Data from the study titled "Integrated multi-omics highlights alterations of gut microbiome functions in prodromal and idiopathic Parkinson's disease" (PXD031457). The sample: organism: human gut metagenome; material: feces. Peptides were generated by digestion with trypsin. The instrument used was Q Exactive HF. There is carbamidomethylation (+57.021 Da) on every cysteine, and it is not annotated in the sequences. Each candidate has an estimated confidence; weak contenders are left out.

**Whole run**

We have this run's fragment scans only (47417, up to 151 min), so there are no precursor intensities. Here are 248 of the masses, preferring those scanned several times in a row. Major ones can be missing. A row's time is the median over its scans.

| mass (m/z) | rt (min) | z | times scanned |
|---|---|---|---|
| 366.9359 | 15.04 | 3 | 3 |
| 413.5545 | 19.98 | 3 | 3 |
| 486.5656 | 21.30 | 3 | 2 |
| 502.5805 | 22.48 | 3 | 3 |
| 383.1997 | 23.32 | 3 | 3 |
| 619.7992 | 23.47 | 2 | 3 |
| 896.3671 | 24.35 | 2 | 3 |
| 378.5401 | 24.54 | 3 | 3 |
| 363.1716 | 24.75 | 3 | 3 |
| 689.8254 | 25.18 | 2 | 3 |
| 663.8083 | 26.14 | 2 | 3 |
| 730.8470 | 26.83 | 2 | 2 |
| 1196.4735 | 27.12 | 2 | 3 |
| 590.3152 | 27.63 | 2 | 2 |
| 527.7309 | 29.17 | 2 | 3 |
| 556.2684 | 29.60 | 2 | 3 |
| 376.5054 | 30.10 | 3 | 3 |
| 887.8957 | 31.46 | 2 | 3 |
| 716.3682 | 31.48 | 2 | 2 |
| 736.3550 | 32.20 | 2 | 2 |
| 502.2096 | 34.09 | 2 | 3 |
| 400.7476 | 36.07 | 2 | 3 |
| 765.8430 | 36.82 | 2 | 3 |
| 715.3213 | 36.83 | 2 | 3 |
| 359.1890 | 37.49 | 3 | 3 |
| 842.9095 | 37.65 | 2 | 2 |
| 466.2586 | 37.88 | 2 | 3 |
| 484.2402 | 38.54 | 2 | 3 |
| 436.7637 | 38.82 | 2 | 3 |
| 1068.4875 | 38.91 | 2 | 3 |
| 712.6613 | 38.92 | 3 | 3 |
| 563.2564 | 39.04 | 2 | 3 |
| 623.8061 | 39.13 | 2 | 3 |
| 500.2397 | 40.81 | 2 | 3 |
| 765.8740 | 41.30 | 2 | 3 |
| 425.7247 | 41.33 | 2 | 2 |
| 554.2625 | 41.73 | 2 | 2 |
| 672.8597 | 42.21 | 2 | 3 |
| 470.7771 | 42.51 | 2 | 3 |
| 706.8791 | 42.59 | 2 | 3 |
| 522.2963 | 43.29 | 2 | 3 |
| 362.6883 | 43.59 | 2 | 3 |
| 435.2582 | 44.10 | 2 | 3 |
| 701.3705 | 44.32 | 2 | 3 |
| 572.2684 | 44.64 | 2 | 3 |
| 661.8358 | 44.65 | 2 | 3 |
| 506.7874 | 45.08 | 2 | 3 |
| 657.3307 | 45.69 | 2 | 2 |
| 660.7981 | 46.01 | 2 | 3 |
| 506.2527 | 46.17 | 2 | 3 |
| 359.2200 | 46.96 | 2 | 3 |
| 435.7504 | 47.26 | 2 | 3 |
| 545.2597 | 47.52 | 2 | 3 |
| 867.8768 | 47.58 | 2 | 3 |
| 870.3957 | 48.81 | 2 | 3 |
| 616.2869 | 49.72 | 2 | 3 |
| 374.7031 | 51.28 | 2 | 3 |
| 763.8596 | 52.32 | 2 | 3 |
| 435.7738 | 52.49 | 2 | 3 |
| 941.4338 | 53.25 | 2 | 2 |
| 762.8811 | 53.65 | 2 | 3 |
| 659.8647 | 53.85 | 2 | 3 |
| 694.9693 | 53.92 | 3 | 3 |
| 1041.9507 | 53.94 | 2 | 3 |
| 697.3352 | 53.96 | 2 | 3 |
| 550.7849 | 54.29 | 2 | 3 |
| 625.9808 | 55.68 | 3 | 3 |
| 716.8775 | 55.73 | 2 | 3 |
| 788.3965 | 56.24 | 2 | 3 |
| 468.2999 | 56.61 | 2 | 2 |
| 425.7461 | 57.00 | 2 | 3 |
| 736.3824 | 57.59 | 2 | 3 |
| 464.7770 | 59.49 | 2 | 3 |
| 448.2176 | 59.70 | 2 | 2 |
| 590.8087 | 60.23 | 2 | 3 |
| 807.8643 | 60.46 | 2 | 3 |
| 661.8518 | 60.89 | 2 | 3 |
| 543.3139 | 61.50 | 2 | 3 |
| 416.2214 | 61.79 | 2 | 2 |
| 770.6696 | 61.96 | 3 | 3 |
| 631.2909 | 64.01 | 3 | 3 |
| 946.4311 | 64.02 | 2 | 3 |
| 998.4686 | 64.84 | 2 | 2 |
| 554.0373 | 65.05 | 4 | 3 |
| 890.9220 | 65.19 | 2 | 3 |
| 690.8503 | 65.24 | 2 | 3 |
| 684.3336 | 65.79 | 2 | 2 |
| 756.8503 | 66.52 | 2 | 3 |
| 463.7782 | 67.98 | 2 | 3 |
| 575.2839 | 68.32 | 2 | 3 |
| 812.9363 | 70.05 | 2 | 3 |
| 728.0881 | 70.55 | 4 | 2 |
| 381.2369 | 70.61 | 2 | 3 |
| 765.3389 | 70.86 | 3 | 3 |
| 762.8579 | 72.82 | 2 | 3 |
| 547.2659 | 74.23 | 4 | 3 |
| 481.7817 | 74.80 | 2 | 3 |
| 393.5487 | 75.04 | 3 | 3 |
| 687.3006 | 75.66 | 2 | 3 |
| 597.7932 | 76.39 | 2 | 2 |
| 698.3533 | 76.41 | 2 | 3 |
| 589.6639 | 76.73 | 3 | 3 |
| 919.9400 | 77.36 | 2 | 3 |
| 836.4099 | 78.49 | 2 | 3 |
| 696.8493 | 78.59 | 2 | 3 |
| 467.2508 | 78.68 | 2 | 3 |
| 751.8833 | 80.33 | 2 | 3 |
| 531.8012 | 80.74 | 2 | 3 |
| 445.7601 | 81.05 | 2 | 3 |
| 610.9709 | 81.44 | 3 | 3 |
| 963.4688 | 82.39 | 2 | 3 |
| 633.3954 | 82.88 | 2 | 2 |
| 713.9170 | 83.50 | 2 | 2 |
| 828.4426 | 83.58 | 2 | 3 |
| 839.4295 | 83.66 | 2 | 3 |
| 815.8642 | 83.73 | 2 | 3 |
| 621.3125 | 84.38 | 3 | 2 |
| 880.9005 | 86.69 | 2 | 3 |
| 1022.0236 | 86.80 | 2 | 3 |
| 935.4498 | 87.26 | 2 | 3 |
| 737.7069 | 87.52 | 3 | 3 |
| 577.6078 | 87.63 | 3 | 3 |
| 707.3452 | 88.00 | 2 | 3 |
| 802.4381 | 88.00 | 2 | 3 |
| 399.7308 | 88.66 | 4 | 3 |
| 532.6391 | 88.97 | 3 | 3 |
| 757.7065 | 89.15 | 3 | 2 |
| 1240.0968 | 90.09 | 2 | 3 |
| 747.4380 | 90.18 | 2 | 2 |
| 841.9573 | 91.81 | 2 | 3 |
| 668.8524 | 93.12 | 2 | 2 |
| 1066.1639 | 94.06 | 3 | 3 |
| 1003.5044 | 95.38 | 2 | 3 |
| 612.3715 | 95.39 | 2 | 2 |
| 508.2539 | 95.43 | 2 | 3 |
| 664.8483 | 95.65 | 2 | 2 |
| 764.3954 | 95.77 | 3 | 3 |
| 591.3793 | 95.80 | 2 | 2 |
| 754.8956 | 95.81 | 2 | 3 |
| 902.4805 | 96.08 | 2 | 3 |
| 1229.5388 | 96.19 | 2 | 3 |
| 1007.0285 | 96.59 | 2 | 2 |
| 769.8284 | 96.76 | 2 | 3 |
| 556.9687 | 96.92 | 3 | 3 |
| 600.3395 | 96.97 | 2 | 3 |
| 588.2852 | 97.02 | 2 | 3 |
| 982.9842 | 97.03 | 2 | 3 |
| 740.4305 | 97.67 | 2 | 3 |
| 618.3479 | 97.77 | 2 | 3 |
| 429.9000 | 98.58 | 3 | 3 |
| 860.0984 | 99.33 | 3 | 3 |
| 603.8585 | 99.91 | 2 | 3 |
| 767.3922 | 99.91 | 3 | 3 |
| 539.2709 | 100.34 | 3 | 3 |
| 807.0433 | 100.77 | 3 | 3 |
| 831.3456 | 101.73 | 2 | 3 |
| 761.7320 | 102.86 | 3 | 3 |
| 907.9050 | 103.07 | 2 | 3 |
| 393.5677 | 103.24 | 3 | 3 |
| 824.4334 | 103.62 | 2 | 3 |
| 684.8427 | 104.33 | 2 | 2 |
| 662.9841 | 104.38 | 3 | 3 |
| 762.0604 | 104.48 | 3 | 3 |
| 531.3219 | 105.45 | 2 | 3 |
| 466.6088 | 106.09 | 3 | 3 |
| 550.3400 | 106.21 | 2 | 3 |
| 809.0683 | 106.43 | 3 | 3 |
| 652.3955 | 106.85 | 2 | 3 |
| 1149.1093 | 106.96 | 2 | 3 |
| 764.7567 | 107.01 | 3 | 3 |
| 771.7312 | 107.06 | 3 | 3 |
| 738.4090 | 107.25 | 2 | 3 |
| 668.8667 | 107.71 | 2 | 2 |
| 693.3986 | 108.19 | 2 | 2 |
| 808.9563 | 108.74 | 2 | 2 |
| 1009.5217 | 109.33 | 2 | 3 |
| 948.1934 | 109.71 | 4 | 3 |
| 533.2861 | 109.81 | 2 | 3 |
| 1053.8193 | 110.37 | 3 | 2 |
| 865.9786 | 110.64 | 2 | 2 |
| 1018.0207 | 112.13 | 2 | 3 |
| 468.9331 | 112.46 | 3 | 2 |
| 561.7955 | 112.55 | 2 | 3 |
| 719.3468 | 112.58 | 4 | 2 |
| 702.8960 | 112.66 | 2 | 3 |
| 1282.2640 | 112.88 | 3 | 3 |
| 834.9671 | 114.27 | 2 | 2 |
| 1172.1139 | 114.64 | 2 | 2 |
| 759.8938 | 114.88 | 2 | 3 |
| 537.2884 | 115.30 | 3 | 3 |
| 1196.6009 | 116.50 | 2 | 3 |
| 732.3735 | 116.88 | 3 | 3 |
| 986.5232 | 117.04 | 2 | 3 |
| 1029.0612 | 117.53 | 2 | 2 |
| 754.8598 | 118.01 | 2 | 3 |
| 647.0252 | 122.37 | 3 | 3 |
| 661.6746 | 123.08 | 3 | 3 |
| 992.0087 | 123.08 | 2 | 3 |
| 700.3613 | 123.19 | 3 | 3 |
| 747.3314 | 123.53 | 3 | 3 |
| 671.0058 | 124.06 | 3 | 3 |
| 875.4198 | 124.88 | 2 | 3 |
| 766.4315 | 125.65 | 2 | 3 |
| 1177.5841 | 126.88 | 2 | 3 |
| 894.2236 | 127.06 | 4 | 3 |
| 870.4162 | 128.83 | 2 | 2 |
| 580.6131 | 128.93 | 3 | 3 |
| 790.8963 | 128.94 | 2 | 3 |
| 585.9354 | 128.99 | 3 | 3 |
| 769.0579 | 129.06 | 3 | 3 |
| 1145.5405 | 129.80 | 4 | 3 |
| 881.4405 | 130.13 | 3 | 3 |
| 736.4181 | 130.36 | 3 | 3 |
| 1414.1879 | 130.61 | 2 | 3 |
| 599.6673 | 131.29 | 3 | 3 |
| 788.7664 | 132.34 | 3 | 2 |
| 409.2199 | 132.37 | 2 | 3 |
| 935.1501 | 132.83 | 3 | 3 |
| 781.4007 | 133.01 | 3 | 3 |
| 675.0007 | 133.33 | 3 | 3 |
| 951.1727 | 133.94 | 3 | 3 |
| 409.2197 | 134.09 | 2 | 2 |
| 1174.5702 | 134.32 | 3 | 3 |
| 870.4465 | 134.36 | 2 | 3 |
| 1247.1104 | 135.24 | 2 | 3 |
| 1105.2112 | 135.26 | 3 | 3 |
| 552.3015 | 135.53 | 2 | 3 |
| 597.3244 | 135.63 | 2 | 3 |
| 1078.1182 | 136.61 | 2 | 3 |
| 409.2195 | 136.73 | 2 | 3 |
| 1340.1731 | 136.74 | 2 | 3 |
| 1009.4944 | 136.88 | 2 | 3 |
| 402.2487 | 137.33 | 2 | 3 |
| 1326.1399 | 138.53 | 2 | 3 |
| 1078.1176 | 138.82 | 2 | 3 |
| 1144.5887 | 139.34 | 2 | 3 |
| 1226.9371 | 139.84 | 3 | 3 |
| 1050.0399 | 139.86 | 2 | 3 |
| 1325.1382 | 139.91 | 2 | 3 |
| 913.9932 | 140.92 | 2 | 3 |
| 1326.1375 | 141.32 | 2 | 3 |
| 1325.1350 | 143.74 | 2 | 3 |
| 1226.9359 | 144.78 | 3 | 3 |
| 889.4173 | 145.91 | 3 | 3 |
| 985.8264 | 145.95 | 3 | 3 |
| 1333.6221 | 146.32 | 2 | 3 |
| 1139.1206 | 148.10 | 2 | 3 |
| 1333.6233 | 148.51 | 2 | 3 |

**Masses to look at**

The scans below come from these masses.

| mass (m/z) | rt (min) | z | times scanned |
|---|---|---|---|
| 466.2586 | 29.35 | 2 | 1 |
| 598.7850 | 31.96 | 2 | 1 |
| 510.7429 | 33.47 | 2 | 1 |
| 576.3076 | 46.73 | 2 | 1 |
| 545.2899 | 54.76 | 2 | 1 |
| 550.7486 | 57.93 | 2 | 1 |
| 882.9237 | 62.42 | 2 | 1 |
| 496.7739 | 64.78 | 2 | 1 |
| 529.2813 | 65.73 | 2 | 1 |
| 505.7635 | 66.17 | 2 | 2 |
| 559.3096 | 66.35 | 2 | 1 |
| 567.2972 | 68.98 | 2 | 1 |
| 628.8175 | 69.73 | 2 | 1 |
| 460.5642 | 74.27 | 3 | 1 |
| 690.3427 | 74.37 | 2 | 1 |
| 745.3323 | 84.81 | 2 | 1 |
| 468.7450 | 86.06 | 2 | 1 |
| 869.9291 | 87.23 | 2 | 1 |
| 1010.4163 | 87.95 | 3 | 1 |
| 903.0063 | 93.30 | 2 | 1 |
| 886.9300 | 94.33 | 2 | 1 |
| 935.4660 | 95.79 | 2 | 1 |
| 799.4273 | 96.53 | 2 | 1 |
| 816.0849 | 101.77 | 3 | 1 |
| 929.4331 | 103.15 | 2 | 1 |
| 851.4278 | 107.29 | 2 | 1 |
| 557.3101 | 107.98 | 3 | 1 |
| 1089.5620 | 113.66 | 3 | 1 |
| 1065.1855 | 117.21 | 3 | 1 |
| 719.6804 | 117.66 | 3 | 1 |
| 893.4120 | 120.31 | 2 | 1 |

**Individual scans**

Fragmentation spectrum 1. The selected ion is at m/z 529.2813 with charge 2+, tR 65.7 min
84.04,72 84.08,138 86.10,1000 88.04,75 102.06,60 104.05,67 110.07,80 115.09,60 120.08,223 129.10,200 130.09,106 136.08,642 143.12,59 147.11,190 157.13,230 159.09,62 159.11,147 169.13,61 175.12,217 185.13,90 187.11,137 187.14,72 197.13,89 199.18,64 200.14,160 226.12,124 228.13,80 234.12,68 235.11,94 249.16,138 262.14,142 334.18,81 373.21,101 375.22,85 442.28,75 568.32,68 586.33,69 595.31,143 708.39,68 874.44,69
Hits:
  VSYIGYIDK (prob. 0.99)
Ion assignments:
147.11: y(1)
262.14: y(2)
375.22: y(3)
595.31: y(5)
708.39: y(6)
187.11: b(2)
129.10: y(1)-18
130.09: y(1)-17
159.11: a(2)
334.18: int. YIG
84.08: K-17 immonium
86.10: L/I immonium
88.04: D immonium
136.08: Y immonium

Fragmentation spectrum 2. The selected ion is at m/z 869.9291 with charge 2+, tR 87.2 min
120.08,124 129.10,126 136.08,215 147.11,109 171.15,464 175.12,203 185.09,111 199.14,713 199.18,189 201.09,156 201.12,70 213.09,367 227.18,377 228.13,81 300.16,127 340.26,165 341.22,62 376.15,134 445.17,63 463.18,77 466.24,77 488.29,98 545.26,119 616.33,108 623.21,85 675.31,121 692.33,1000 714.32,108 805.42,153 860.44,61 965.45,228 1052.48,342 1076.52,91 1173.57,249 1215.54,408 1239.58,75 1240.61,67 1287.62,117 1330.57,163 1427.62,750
Hits:
  VVIPDYSCIPEQYR (prob. 0.99)
Ion assignments:
175.12: y(1)
466.24: y(3)
692.33: y(5)
805.42: y(6)
965.45: y(7)
1052.48: y(8)
1215.54: y(9)
1330.57: y(10)
1427.62: y(11)
714.32: y(11)^2
199.14: b(2)
675.31: y(5)-17
171.15: a(2)
185.09: int. PD-28
213.09: int. PD
376.15: int. PDY
623.21: int. PDYSC
136.08: Y immonium
Another precursor seems to contribute: ILLINPTDSDAVGNAVK/2 at m/z 870.48, with y(1) 147.11, b(2) 227.18, b(3) 340.26, y(5) 488.29, y(9) 860.44, y(11) 1076.52, y(12) 1173.57, y(13) 1287.62

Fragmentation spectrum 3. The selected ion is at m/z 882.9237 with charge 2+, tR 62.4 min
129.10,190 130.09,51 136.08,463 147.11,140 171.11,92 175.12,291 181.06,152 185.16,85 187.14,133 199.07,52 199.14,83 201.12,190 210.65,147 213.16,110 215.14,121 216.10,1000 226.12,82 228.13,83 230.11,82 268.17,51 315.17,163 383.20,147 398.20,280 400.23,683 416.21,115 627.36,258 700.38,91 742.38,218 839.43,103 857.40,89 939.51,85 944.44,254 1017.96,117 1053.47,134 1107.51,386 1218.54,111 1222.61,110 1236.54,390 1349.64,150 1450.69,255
Hits:
  SQVTIEYSDDNIPQR (prob. 0.99)
Ion assignments:
175.12: y(1)
400.23: y(3)
627.36: y(5)
742.38: y(6)
857.40: y(7)
944.44: y(8)
1107.51: y(9)
1236.54: y(10)
1349.64: y(11)
1450.69: y(12)
216.10: b(2)
315.17: b(3)
416.21: b(4)
1218.54: y(10)-18
199.07: b(2)-17
398.20: b(4)-18
187.14: int. TI-28
201.12: int. VT
215.14: int. TI
226.12: int. PQ
228.13: int. QV
136.08: Y immonium

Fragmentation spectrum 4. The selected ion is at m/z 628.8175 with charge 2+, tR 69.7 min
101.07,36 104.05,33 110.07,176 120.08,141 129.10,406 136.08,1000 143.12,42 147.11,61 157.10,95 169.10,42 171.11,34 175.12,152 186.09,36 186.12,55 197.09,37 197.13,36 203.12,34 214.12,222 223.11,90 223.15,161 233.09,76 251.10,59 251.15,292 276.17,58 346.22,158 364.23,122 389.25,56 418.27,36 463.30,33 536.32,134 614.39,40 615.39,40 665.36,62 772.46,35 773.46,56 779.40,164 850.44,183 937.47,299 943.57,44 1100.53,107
Hits:
  GVYSANEFLTR (prob. 0.99)
Ion assignments:
175.12: y(1)
276.17: y(2)
389.25: y(3)
536.32: y(4)
665.36: y(5)
779.40: y(6)
850.44: y(7)
937.47: y(8)
1100.53: y(9)
157.10: b(2)
129.10: a(2)
186.09: int. AN
223.11: int. YS-28
233.09: int. YS-18
251.10: int. YS
120.08: F immonium
136.08: Y immonium

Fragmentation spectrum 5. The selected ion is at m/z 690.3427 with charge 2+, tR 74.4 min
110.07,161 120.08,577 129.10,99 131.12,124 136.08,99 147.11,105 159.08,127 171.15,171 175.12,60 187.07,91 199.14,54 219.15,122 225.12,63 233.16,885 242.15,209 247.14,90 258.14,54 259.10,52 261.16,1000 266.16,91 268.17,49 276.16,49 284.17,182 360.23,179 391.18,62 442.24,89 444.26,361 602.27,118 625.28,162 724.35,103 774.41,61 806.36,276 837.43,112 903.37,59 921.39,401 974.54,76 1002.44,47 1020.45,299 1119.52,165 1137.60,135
Hits:
  LFVVDGFCGTHK (prob. 0.99)
Ion assignments:
147.11: y(1)
284.17: y(2)
442.24: y(4)
602.27: y(5)
806.36: y(7)
921.39: y(8)
1020.45: y(9)
1119.52: y(10)
261.16: b(2)
360.23: b(3)
129.10: y(1)-18
266.16: y(2)-18
903.37: y(8)-18
1002.44: y(9)-18
625.28: y(11)-17^2
233.16: a(2)
159.08: int. GT
171.15: int. VV-28
199.14: int. VV
219.15: int. FV-28
247.14: int. FV
110.07: H immonium
120.08: F immonium

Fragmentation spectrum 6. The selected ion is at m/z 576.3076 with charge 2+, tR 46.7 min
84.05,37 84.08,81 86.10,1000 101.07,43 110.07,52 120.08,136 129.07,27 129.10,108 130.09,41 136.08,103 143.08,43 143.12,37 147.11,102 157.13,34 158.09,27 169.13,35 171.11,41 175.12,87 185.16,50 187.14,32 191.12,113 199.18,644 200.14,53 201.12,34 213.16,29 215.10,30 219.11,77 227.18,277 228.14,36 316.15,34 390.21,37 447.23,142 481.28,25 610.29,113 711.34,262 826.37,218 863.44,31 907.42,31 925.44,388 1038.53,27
Hits:
  IIVDTYGGTGR (prob. 0.99)
Ion assignments:
175.12: y(1)
390.21: y(4)
447.23: y(5)
610.29: y(6)
711.34: y(7)
826.37: y(8)
925.44: y(9)
1038.53: y(10)
227.18: b(2)
158.09: y(1)-17
907.42: y(9)-18
199.18: a(2)
185.16: int. IV-28
213.16: int. IV
316.15: int. VDT
86.10: L/I immonium
136.08: Y immonium

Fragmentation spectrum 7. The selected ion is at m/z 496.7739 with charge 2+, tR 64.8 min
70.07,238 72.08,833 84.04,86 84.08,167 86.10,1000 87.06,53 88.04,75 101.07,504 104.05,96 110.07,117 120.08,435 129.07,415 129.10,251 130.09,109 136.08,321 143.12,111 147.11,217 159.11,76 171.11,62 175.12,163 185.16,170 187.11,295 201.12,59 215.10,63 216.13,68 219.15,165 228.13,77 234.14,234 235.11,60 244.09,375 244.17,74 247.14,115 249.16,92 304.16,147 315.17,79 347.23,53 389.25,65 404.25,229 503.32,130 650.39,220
Hits:
  GADVFVGLSK (prob. 0.99)
Ion assignments:
147.11: y(1)
234.14: y(2)
347.23: y(3)
404.25: y(4)
650.39: y(6)
129.07: b(2)
244.09: b(3)
129.10: y(1)-18
130.09: y(1)-17
216.13: y(2)-18
101.07: a(2)
143.12: int. GL-28
171.11: int. GL
187.11: int. DV-28
201.12: int. LS
215.10: int. DV
219.15: int. VF-28
247.14: int. VF
304.16: int. FVG
72.08: V immonium
84.08: K-17 immonium
86.10: L/I immonium
88.04: D immonium
120.08: F immonium

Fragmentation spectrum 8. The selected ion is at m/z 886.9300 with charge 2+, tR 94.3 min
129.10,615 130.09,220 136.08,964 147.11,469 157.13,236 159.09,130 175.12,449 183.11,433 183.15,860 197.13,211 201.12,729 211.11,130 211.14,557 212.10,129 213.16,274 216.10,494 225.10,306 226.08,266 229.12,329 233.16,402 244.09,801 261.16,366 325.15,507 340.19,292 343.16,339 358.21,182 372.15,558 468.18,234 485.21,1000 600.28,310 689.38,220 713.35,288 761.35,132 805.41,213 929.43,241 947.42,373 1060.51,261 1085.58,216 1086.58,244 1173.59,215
Hits:
  EVNEQIIADYIHSGAN (prob. 0.90)
Ion assignments:
485.21: y(5)
761.35: y(7)
947.42: y(9)
1060.51: y(10)
1173.59: y(11)
229.12: b(2)
343.16: b(3)
713.35: b(6)
244.09: y(3)-17
468.18: y(5)-17
211.11: b(2)-18
325.15: b(3)-18
201.12: a(2)
216.10: int. SGA
225.10: int. HS
372.15: int. NEQ
136.08: Y immonium

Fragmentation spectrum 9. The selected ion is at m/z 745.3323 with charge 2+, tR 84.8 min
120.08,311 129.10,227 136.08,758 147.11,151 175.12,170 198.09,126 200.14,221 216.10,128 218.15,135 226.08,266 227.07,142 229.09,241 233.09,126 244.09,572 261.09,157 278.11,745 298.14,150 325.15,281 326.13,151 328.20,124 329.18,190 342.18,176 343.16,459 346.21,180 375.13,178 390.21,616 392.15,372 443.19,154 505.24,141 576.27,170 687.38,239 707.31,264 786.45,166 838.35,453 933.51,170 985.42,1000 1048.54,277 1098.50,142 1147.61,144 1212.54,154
Hits:
  YNNIFMMADSGAR (prob. 0.99)
Ion assignments:
175.12: y(1)
390.21: y(4)
576.27: y(6)
707.31: y(7)
838.35: y(8)
1098.50: y(10)
1212.54: y(11)
278.11: b(2)
392.15: b(3)
505.24: b(4)
985.42: b(8)
261.09: b(2)-17
375.13: b(3)-17
198.09: int. SGA-18
216.10: int. SGA
229.09: int. NN
342.18: int. NNI
120.08: F immonium
136.08: Y immonium
Another precursor seems to contribute: QDVVDFVNNIQAK/2 at m/z 745.39, with y(1) 147.11, y(2) 218.15, b(2) 244.09, b(3) 343.16, y(3) 346.21, y(7) 786.45, y(8) 933.51, y(9) 1048.54, y(10) 1147.61

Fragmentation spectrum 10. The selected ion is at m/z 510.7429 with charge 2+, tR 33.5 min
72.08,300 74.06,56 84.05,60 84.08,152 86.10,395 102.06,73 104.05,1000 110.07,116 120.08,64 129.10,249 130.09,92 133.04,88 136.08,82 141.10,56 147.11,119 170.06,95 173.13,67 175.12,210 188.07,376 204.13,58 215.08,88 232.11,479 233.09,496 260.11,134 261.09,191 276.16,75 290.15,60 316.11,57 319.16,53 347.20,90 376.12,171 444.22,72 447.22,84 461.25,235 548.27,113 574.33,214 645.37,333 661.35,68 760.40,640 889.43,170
Hits:
  MEDALNATR (prob. 0.99)
Ion assignments:
175.12: y(1)
347.20: y(3)
461.25: y(4)
574.33: y(5)
645.37: y(6)
760.40: y(7)
889.43: y(8)
261.09: b(2)
376.12: b(3)
444.22: y(4)-17
233.09: a(2)
316.11: int. EDA
74.06: T immonium
84.05: E-18 immonium
86.10: L/I immonium
102.06: E immonium
104.05: M immonium

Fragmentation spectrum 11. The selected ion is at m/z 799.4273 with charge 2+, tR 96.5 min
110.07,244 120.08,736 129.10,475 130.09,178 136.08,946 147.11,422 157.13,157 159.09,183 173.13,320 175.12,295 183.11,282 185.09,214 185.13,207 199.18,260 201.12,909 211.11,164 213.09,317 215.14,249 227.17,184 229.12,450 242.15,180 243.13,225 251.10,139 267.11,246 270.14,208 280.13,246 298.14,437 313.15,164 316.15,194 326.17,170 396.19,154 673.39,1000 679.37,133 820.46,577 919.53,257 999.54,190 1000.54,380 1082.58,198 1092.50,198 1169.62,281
Hits:
  EVSLSYVFPSQTLK (prob. 0.99)
Ion assignments:
147.11: y(1)
673.39: y(6)
820.46: y(7)
919.53: y(8)
1082.58: y(9)
1169.62: y(10)
229.12: b(2)
316.15: b(3)
129.10: y(1)-18
130.09: y(1)-17
211.11: b(2)-18
298.14: b(3)-18
201.12: a(2)
185.09: int. PS
215.14: int. TL
251.10: int. SY
313.15: int. PSQ
120.08: F immonium
136.08: Y immonium

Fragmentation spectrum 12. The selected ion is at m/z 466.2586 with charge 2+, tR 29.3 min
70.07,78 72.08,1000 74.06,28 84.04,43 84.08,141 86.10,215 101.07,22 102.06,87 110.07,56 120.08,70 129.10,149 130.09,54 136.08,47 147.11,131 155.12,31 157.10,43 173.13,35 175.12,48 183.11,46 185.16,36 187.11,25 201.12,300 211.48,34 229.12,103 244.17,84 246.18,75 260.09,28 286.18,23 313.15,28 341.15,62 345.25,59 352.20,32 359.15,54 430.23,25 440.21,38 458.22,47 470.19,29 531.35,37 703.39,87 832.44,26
Hits:
  VEGDSVVVK (prob. 0.99)
Ion assignments:
147.11: y(1)
246.18: y(2)
345.25: y(3)
531.35: y(5)
703.39: y(7)
352.20: y(7)^2
832.44: y(8)
229.12: b(2)
129.10: y(1)-18
130.09: y(1)-17
470.19: b(5)-18
201.12: a(2)
187.11: int. SV
260.09: int. GDS
286.18: int. SVV
359.15: int. GDSV
72.08: V immonium
84.04: E-18 immonium
84.08: K-17 immonium
102.06: E immonium

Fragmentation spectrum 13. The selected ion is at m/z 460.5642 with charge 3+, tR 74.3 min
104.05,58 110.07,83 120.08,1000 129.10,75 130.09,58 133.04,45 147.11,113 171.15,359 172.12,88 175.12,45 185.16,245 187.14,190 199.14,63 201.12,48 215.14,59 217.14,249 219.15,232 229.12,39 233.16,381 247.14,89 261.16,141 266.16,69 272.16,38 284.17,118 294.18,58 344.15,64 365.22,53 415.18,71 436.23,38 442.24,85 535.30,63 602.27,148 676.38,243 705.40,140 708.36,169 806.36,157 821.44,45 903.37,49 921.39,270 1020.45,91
The same neutral mass as scan 5, at another charge and at about the same time. Recurring here: that scan's b(2), y(1), y(2), y(4), y(5), y(7), y(8) and y(9).
Hits:
  LFVVDGFCGTHK (prob. 0.99)
Ion assignments:
147.11: y(1)
284.17: y(2)
442.24: y(4)
602.27: y(5)
806.36: y(7)
921.39: y(8)
1020.45: y(9)
261.16: b(2)
129.10: y(1)-18
130.09: y(1)-17
266.16: y(2)-18
903.37: y(8)-18
233.16: a(2)
171.15: int. VV-28
199.14: int. VV
219.15: int. FV-28
247.14: int. FV
110.07: H immonium
120.08: F immonium
133.04: C(cam) immonium

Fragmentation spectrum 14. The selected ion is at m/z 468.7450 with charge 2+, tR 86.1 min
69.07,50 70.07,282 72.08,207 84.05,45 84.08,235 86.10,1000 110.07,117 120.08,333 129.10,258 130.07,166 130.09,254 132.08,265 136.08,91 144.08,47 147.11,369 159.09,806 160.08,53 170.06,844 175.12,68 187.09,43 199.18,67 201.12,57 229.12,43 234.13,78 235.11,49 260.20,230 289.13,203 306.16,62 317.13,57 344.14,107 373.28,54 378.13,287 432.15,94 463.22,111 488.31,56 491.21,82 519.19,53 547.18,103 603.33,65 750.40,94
Hits:
  WFDDIIK (prob. 0.99)
Ion assignments:
147.11: y(1)
260.20: y(2)
373.28: y(3)
488.31: y(4)
603.33: y(5)
750.40: y(6)
129.10: y(1)-18
130.09: y(1)-17
306.16: a(2)
201.12: int. DI-28
229.12: int. DI
344.14: int. DDI
378.13: int. FDD
491.21: int. FDDI
84.08: K-17 immonium
86.10: L/I immonium
120.08: F immonium
159.09: W immonium

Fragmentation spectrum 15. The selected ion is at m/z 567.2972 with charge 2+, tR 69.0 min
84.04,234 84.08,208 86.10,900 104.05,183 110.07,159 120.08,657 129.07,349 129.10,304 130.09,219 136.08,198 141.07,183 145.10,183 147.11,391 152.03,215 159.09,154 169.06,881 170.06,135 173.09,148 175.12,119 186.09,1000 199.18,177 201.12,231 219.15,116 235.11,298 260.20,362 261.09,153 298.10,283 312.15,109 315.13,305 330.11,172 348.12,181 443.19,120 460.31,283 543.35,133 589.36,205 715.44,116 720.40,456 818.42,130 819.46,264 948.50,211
Hits:
  GQEVMESILK (prob. 0.99)
Ion assignments:
147.11: y(1)
260.20: y(2)
460.31: y(4)
589.36: y(5)
720.40: y(6)
819.46: y(7)
948.50: y(8)
186.09: b(2)
315.13: b(3)
129.10: y(1)-18
130.09: y(1)-17
169.06: b(2)-17
298.10: b(3)-17
201.12: int. SI
261.09: int. ME
330.11: int. MES-18
348.12: int. MES
84.04: E-18 immonium
84.08: K-17 immonium
86.10: L/I immonium
104.05: M immonium

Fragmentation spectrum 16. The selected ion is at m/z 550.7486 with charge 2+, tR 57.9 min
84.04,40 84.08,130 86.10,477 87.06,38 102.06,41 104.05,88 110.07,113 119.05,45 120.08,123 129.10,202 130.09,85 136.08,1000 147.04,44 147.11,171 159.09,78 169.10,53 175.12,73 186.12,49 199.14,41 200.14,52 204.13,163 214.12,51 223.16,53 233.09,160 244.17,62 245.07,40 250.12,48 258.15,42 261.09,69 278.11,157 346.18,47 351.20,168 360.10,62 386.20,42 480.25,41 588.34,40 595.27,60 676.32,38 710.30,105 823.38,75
Hits:
  YNIDDEFGK (prob. 0.99)
Ion assignments:
147.11: y(1)
204.13: y(2)
351.20: y(3)
480.25: y(4)
595.27: y(5)
710.30: y(6)
823.38: y(7)
278.11: b(2)
129.10: y(1)-18
130.09: y(1)-17
186.12: y(2)-18
261.09: b(2)-17
250.12: a(2)
245.07: int. DE
360.10: int. DDE
84.04: E-18 immonium
84.08: K-17 immonium
86.10: L/I immonium
87.06: N immonium
102.06: E immonium
120.08: F immonium
136.08: Y immonium

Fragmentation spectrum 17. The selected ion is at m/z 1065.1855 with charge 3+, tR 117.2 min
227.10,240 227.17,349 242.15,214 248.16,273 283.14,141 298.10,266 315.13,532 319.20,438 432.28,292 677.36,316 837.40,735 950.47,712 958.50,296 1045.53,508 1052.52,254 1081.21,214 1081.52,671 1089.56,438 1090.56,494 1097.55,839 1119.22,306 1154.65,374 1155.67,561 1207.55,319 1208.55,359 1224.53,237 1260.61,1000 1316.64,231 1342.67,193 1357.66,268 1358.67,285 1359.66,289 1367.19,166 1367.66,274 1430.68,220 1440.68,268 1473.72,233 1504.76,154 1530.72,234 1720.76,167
Hits:
  GQEFGGSLIRPEATGYGNVYFLCNMLATK (prob. 0.99)
Ion assignments:
248.16: y(2)
319.20: y(3)
432.28: y(4)
677.36: y(6)
837.40: y(7)
950.47: y(8)
1097.55: y(9)
1260.61: y(10)
1359.66: y(11)
1473.72: y(12)
1530.72: y(13)
1504.76: y(27)^2
315.13: b(3)
1045.53: b(10)
1342.67: b(13)
1357.66: y(25)-18^2
298.10: b(3)-17
227.10: int. PE
227.17: int. LI

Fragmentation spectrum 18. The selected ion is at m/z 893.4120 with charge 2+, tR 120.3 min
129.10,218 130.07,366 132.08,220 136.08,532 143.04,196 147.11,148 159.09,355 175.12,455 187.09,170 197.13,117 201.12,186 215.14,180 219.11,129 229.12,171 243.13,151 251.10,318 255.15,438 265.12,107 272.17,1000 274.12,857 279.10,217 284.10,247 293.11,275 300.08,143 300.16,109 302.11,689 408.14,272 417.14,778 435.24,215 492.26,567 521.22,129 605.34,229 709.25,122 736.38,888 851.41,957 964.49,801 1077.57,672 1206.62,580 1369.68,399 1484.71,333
Hits:
  DWDYELIDMLGYPR (prob. 0.50)
  DWDYELIDMIGYPR (prob. 0.50)
Ion assignments for the leading candidate:
175.12: y(1)
272.17: y(2)
435.24: y(3)
492.26: y(4)
605.34: y(5)
736.38: y(6)
851.41: y(7)
964.49: y(8)
1077.57: y(9)
1206.62: y(10)
1369.68: y(11)
1484.71: y(12)
302.11: b(2)
417.14: b(3)
709.25: b(5)
255.15: y(2)-17
284.10: b(2)-18
274.12: a(2)
201.12: int. ID-28
215.14: int. EL-28
229.12: int. ID
243.13: int. EL
251.10: int. DY-28
265.12: int. YE-28
279.10: int. DY
293.11: int. YE
408.14: int. DYE
521.22: int. DYEL
136.08: Y immonium
159.09: W immonium

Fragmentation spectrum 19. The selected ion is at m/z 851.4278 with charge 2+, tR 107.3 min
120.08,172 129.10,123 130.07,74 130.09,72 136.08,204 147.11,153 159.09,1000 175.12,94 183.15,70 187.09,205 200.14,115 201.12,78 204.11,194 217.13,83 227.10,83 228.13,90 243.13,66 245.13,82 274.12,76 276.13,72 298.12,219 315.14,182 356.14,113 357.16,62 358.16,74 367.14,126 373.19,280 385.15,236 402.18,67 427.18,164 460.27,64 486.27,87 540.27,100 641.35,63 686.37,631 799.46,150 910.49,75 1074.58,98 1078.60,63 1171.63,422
Hits:
  ESWQPFQIPEEALK (prob. 0.45)
  ESWQPFQLPEEALK (prob. 0.45)
Ion assignments for the leading candidate:
147.11: y(1)
460.27: y(4)
686.37: y(6)
799.46: y(7)
1074.58: y(9)
1171.63: y(10)
129.10: y(1)-18
130.09: y(1)-17
910.49: y(8)-17
641.35: y(11)-18^2
385.15: b(3)-18
217.13: int. PF-28
227.10: int. PE
245.13: int. PF
274.12: int. SW
276.13: int. FQ
315.14: int. WQ
356.14: int. PEE
373.19: int. QPF
402.18: int. SWQ
427.18: int. PEEA
486.27: int. PFQI
540.27: int. PEEAL
120.08: F immonium
159.09: W immonium

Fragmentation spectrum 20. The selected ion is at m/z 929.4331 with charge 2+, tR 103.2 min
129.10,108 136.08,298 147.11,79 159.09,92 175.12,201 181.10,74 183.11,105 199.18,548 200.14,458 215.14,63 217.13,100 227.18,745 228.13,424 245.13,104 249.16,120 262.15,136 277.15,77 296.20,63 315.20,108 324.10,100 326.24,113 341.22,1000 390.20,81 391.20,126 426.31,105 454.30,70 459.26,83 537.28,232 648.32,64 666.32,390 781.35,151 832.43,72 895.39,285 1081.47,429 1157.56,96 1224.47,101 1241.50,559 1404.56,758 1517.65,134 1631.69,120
Hits:
  ILNIYCWNDEFQSR (prob. 0.99)
Ion assignments:
175.12: y(1)
262.15: y(2)
537.28: y(4)
666.32: y(5)
781.35: y(6)
895.39: y(7)
1081.47: y(8)
1241.50: y(9)
1404.56: y(10)
1517.65: y(11)
1631.69: y(12)
227.18: b(2)
341.22: b(3)
454.30: b(4)
245.13: y(2)-17
1224.47: y(9)-17
199.18: a(2)
426.31: a(4)
200.14: int. LN-28
228.13: int. LN
249.16: int. IY-28
277.15: int. IY
324.10: int. YC
391.20: int. NIY
136.08: Y immonium
159.09: W immonium

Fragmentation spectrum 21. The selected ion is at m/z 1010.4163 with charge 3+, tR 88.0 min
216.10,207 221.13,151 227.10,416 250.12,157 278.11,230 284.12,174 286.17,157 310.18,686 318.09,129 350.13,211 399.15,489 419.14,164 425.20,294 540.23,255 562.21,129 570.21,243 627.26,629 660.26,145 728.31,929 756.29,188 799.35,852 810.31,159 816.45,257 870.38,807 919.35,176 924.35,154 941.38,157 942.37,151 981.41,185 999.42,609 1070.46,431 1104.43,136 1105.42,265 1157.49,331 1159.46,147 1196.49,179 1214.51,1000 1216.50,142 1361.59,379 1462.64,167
Hits:
  ADYPEGDGNWANYNTFGSAEAATSDDYK (prob. 0.99)
Ion assignments:
310.18: y(2)
425.20: y(3)
540.23: y(4)
627.26: y(5)
728.31: y(6)
799.35: y(7)
870.38: y(8)
999.42: y(9)
1070.46: y(10)
1157.49: y(11)
1214.51: y(12)
1361.59: y(13)
1462.64: y(14)
350.13: b(3)
919.35: b(9)
1105.42: b(10)
981.41: y(9)-18
1196.49: y(12)-18
216.10: int. NT
227.10: int. PE
250.12: int. NY-28
278.11: int. NY
284.12: int. PEG
318.09: int. SDD
399.15: int. PEGD
419.14: int. TSDD
570.21: int. PEGDGN

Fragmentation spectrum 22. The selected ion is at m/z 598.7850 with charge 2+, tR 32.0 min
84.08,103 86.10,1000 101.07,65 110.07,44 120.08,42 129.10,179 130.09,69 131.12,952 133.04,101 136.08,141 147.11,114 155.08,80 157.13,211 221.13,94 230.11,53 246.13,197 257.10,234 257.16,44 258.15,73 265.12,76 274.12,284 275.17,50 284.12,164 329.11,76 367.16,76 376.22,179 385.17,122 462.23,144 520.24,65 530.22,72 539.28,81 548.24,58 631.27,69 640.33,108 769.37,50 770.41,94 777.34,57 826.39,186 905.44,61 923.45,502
Hits:
  LCPGETYTQK (prob. 0.99)
Ion assignments:
147.11: y(1)
275.17: y(2)
376.22: y(3)
539.28: y(4)
640.33: y(5)
769.37: y(6)
826.39: y(7)
923.45: y(8)
462.23: y(8)^2
274.12: b(2)
129.10: y(1)-18
130.09: y(1)-17
257.16: y(2)-18
258.15: y(2)-17
905.44: y(8)-18
246.13: a(2)
155.08: int. PG
230.11: int. TQ
265.12: int. TY
284.12: int. PGE
385.17: int. PGET
548.24: int. PGETY
84.08: K-17 immonium
86.10: L/I immonium
101.07: Q immonium
133.04: C(cam) immonium
136.08: Y immonium

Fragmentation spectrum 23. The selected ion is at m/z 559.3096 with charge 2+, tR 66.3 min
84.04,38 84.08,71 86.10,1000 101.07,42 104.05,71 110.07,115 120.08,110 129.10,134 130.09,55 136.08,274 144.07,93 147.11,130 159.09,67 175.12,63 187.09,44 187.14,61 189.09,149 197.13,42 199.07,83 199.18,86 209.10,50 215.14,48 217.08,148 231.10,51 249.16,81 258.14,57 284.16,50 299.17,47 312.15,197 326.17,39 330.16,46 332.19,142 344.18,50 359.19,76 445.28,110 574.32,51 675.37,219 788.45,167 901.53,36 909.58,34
Hits:
  DTIITELGQK (prob. 0.99)
Ion assignments:
147.11: y(1)
332.19: y(3)
445.28: y(4)
574.32: y(5)
675.37: y(6)
788.45: y(7)
901.53: y(8)
217.08: b(2)
330.16: b(3)
129.10: y(1)-18
130.09: y(1)-17
258.14: y(2)-17
199.07: b(2)-18
312.15: b(3)-18
189.09: a(2)
187.14: int. TI-28
197.13: int. TI-18
215.14: int. TI
231.10: int. TE
299.17: int. LGQ
326.17: int. ITE-18
344.18: int. ITE
84.04: E-18 immonium
84.08: K-17 immonium
86.10: L/I immonium
101.07: Q immonium

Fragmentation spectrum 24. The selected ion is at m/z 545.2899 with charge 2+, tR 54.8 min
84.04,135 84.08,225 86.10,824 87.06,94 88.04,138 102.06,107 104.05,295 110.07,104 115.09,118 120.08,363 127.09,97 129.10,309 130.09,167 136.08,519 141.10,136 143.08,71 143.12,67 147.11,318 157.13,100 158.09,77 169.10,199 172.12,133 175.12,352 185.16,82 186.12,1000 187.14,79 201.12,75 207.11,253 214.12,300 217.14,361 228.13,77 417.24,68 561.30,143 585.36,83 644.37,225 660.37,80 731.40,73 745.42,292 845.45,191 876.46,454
Hits:
  MINAVSGIER (prob. 0.99)
Ion assignments:
175.12: y(1)
417.24: y(3)
561.30: y(5)
660.37: y(6)
731.40: y(7)
845.45: y(8)
158.09: y(1)-17
217.14: a(2)
84.04: E-18 immonium
86.10: L/I immonium
87.06: N immonium
102.06: E immonium
104.05: M immonium

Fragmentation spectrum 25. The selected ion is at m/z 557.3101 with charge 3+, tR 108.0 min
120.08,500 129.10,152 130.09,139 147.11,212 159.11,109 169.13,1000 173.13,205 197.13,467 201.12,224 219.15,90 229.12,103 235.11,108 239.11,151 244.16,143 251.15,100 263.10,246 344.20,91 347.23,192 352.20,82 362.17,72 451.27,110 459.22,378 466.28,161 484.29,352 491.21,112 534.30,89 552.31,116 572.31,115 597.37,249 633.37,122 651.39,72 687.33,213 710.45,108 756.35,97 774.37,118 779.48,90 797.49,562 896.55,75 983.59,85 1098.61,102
Hits:
  PVFDLDSVSLLHTVK (prob. 0.99)
Ion assignments:
147.11: y(1)
347.23: y(3)
484.29: y(4)
597.37: y(5)
710.45: y(6)
797.49: y(7)
896.55: y(8)
983.59: y(9)
1098.61: y(10)
197.13: b(2)
344.20: b(3)
459.22: b(4)
572.31: b(5)
687.33: b(6)
774.37: b(7)
129.10: y(1)-18
130.09: y(1)-17
466.28: y(4)-18
779.48: y(7)-18
756.35: b(7)-18
169.13: a(2)
173.13: int. SL-28
201.12: int. SL
229.12: int. DL
235.11: int. FD-28
239.11: int. HT
251.15: int. LH
263.10: int. FD
352.20: int. LHT
362.17: int. VFD
451.27: int. SLLH
491.21: int. FDLD
120.08: F immonium

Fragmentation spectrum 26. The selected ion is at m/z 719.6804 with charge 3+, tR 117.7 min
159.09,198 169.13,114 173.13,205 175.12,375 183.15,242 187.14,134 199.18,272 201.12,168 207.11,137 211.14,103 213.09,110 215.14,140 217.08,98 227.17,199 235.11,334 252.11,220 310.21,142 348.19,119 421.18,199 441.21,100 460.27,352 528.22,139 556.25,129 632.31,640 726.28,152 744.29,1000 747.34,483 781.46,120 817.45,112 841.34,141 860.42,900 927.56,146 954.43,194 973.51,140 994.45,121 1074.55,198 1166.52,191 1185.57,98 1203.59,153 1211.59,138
Hits:
  HNFETDPIETIIDGDWVR (prob. 0.99)
Ion assignments:
175.12: y(1)
460.27: y(3)
632.31: y(5)
747.34: y(6)
860.42: y(7)
973.51: y(8)
1074.55: y(9)
1203.59: y(10)
252.11: b(2)
528.22: b(4)
744.29: b(6)
841.34: b(7)
421.18: b(7)^2
954.43: b(8)
726.28: b(6)-18
183.15: int. PI-28
187.14: int. TI-28
199.18: int. II-28
211.14: int. PI
213.09: int. DP
215.14: int. TI
217.08: int. TD
227.17: int. II
159.09: W immonium

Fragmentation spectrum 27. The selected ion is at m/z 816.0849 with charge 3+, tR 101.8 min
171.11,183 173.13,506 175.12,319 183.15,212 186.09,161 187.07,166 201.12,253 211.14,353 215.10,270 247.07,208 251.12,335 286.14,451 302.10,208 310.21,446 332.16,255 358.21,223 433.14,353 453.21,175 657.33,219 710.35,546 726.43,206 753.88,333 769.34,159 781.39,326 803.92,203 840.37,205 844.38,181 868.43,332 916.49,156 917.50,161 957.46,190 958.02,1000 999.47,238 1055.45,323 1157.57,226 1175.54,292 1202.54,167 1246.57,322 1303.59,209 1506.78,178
Hits:
  MDADVPLVVPEVNPEDALNRPR (prob. 0.90)
Ion assignments:
175.12: y(1)
726.43: y(6)
753.88: y(13)^2
958.02: y(17)^2
247.07: b(2)
433.14: b(4)
286.14: int. ADV
302.10: int. DAD
310.21: int. VPL

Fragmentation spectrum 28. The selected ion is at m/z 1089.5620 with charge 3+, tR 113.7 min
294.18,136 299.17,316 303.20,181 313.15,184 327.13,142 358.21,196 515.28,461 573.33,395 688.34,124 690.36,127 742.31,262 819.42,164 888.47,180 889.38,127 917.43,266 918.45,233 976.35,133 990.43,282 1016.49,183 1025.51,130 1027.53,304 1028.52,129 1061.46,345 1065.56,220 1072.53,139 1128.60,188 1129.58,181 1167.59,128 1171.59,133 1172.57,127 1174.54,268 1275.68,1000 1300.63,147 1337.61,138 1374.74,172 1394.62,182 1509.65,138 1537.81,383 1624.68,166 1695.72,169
Hits:
  GDTATGATKPATVETGATVYVPLFVETDDVIK (prob. 0.90)
Ion assignments:
690.36: y(6)
819.42: y(7)
1065.56: y(9)
1275.68: y(11)
1374.74: y(12)
1537.81: y(13)
1072.53: b(12)
1171.59: b(13)
1300.63: b(14)
327.13: b(4)-18
358.21: int. PLF

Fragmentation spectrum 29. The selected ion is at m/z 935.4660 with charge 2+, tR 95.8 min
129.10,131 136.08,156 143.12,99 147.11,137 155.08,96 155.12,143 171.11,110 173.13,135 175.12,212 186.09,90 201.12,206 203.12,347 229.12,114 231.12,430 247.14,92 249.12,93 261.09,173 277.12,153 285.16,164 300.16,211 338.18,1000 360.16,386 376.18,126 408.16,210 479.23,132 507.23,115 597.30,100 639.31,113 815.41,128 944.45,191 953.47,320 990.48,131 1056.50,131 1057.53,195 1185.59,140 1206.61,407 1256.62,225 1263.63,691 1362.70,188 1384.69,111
Hits:
  GLNAEQAQIEAFYASTR isolated at M+1 (prob. 0.99)
Ion assignments:
175.12: y(1)
597.30: y(5)
815.41: y(7)
944.45: y(8)
1057.53: y(9)
1185.59: y(10)
1256.62: y(11)
1384.69: y(12)
171.11: b(2)
285.16: b(3)
338.18: b(4)-18
143.12: a(2)
136.08: Y immonium

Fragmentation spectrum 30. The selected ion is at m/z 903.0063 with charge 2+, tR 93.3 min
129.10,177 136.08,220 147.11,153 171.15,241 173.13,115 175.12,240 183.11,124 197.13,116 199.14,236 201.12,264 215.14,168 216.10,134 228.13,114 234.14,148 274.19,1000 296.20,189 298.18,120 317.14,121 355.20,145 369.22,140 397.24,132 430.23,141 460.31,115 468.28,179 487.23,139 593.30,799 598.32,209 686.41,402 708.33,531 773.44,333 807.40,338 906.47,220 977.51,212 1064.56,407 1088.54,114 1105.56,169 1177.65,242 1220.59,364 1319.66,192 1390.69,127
Hits:
  VVTTNLIYQSPELLSK (prob. 0.99)
Ion assignments:
147.11: y(1)
234.14: y(2)
460.31: y(4)
686.41: y(6)
773.44: y(7)
1064.56: y(9)
1177.65: y(10)
199.14: b(2)
129.10: y(1)-18
171.15: a(2)
317.14: int. TTN
430.23: int. TTNL
136.08: Y immonium

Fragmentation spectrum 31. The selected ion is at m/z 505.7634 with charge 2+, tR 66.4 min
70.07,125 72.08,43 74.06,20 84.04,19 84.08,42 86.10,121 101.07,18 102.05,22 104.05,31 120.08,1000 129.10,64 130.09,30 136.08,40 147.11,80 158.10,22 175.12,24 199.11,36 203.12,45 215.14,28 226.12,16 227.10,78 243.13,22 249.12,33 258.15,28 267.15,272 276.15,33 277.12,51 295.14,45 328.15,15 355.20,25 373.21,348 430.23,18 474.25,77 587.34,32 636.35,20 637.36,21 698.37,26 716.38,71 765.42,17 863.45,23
Hits:
  FFEITPEK (prob. 0.75)
  FFELTPEK (prob. 0.20)
Ion assignments for the leading candidate:
147.11: y(1)
276.15: y(2)
373.21: y(3)
474.25: y(4)
587.34: y(5)
716.38: y(6)
863.45: y(7)
295.14: b(2)
129.10: y(1)-18
130.09: y(1)-17
258.15: y(2)-18
355.20: y(3)-18
698.37: y(6)-18
267.15: a(2)
199.11: int. TP
215.14: int. IT
227.10: int. PE
243.13: int. EI
249.12: int. FE-28
277.12: int. FE
328.15: int. TPE
70.07: P immonium
74.06: T immonium
84.04: E-18 immonium
84.08: K-17 immonium
86.10: L/I immonium
102.05: E immonium
120.08: F immonium

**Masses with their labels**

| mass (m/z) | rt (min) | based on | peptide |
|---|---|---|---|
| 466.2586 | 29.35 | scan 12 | VEGDSVVVK |
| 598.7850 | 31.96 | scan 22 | LCPGETYTQK |
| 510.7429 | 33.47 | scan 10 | MEDALNATR |
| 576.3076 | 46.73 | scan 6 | IIVDTYGGTGR |
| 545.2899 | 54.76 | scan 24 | MINAVSGIER |
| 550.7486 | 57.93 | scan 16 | YNIDDEFGK |
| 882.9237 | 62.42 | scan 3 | SQVTIEYSDDNIPQR |
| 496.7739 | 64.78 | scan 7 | GADVFVGLSK |
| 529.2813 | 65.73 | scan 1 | VSYIGYIDK |
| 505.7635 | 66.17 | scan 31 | FFEITPEK (I or L uncertain) |
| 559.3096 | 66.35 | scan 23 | DTIITELGQK |
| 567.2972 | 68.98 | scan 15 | GQEVMESILK |
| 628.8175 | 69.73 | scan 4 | GVYSANEFLTR |
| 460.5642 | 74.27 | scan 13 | LFVVDGFCGTHK |
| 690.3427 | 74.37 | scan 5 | LFVVDGFCGTHK |
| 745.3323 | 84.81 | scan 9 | YNNIFMMADSGAR |
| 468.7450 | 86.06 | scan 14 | WFDDIIK |
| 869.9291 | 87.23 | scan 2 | VVIPDYSCIPEQYR |
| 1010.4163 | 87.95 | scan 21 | ADYPEGDGNWANYNTFGSAEAATSDDYK |
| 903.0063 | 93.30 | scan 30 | VVTTNLIYQSPELLSK |
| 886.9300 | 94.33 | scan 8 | EVNEQIIADYIHSGAN |
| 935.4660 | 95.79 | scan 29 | GLNAEQAQIEAFYASTR isolated at M+1 |
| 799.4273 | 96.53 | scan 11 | EVSLSYVFPSQTLK |
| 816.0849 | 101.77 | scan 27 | MDADVPLVVPEVNPEDALNRPR |
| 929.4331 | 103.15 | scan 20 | ILNIYCWNDEFQSR |
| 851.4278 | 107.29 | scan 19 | ESWQPFQIPEEALK (I or L uncertain) |
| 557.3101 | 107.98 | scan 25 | PVFDLDSVSLLHTVK |
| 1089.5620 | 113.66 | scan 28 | GDTATGATKPATVETGATVYVPLFVETDDVIK |
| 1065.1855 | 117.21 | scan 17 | GQEFGGSLIRPEATGYGNVYFLCNMLATK |
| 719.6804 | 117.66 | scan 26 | HNFETDPIETIIDGDWVR |
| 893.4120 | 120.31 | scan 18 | DWDYELIDMLGYPR (I or L uncertain) |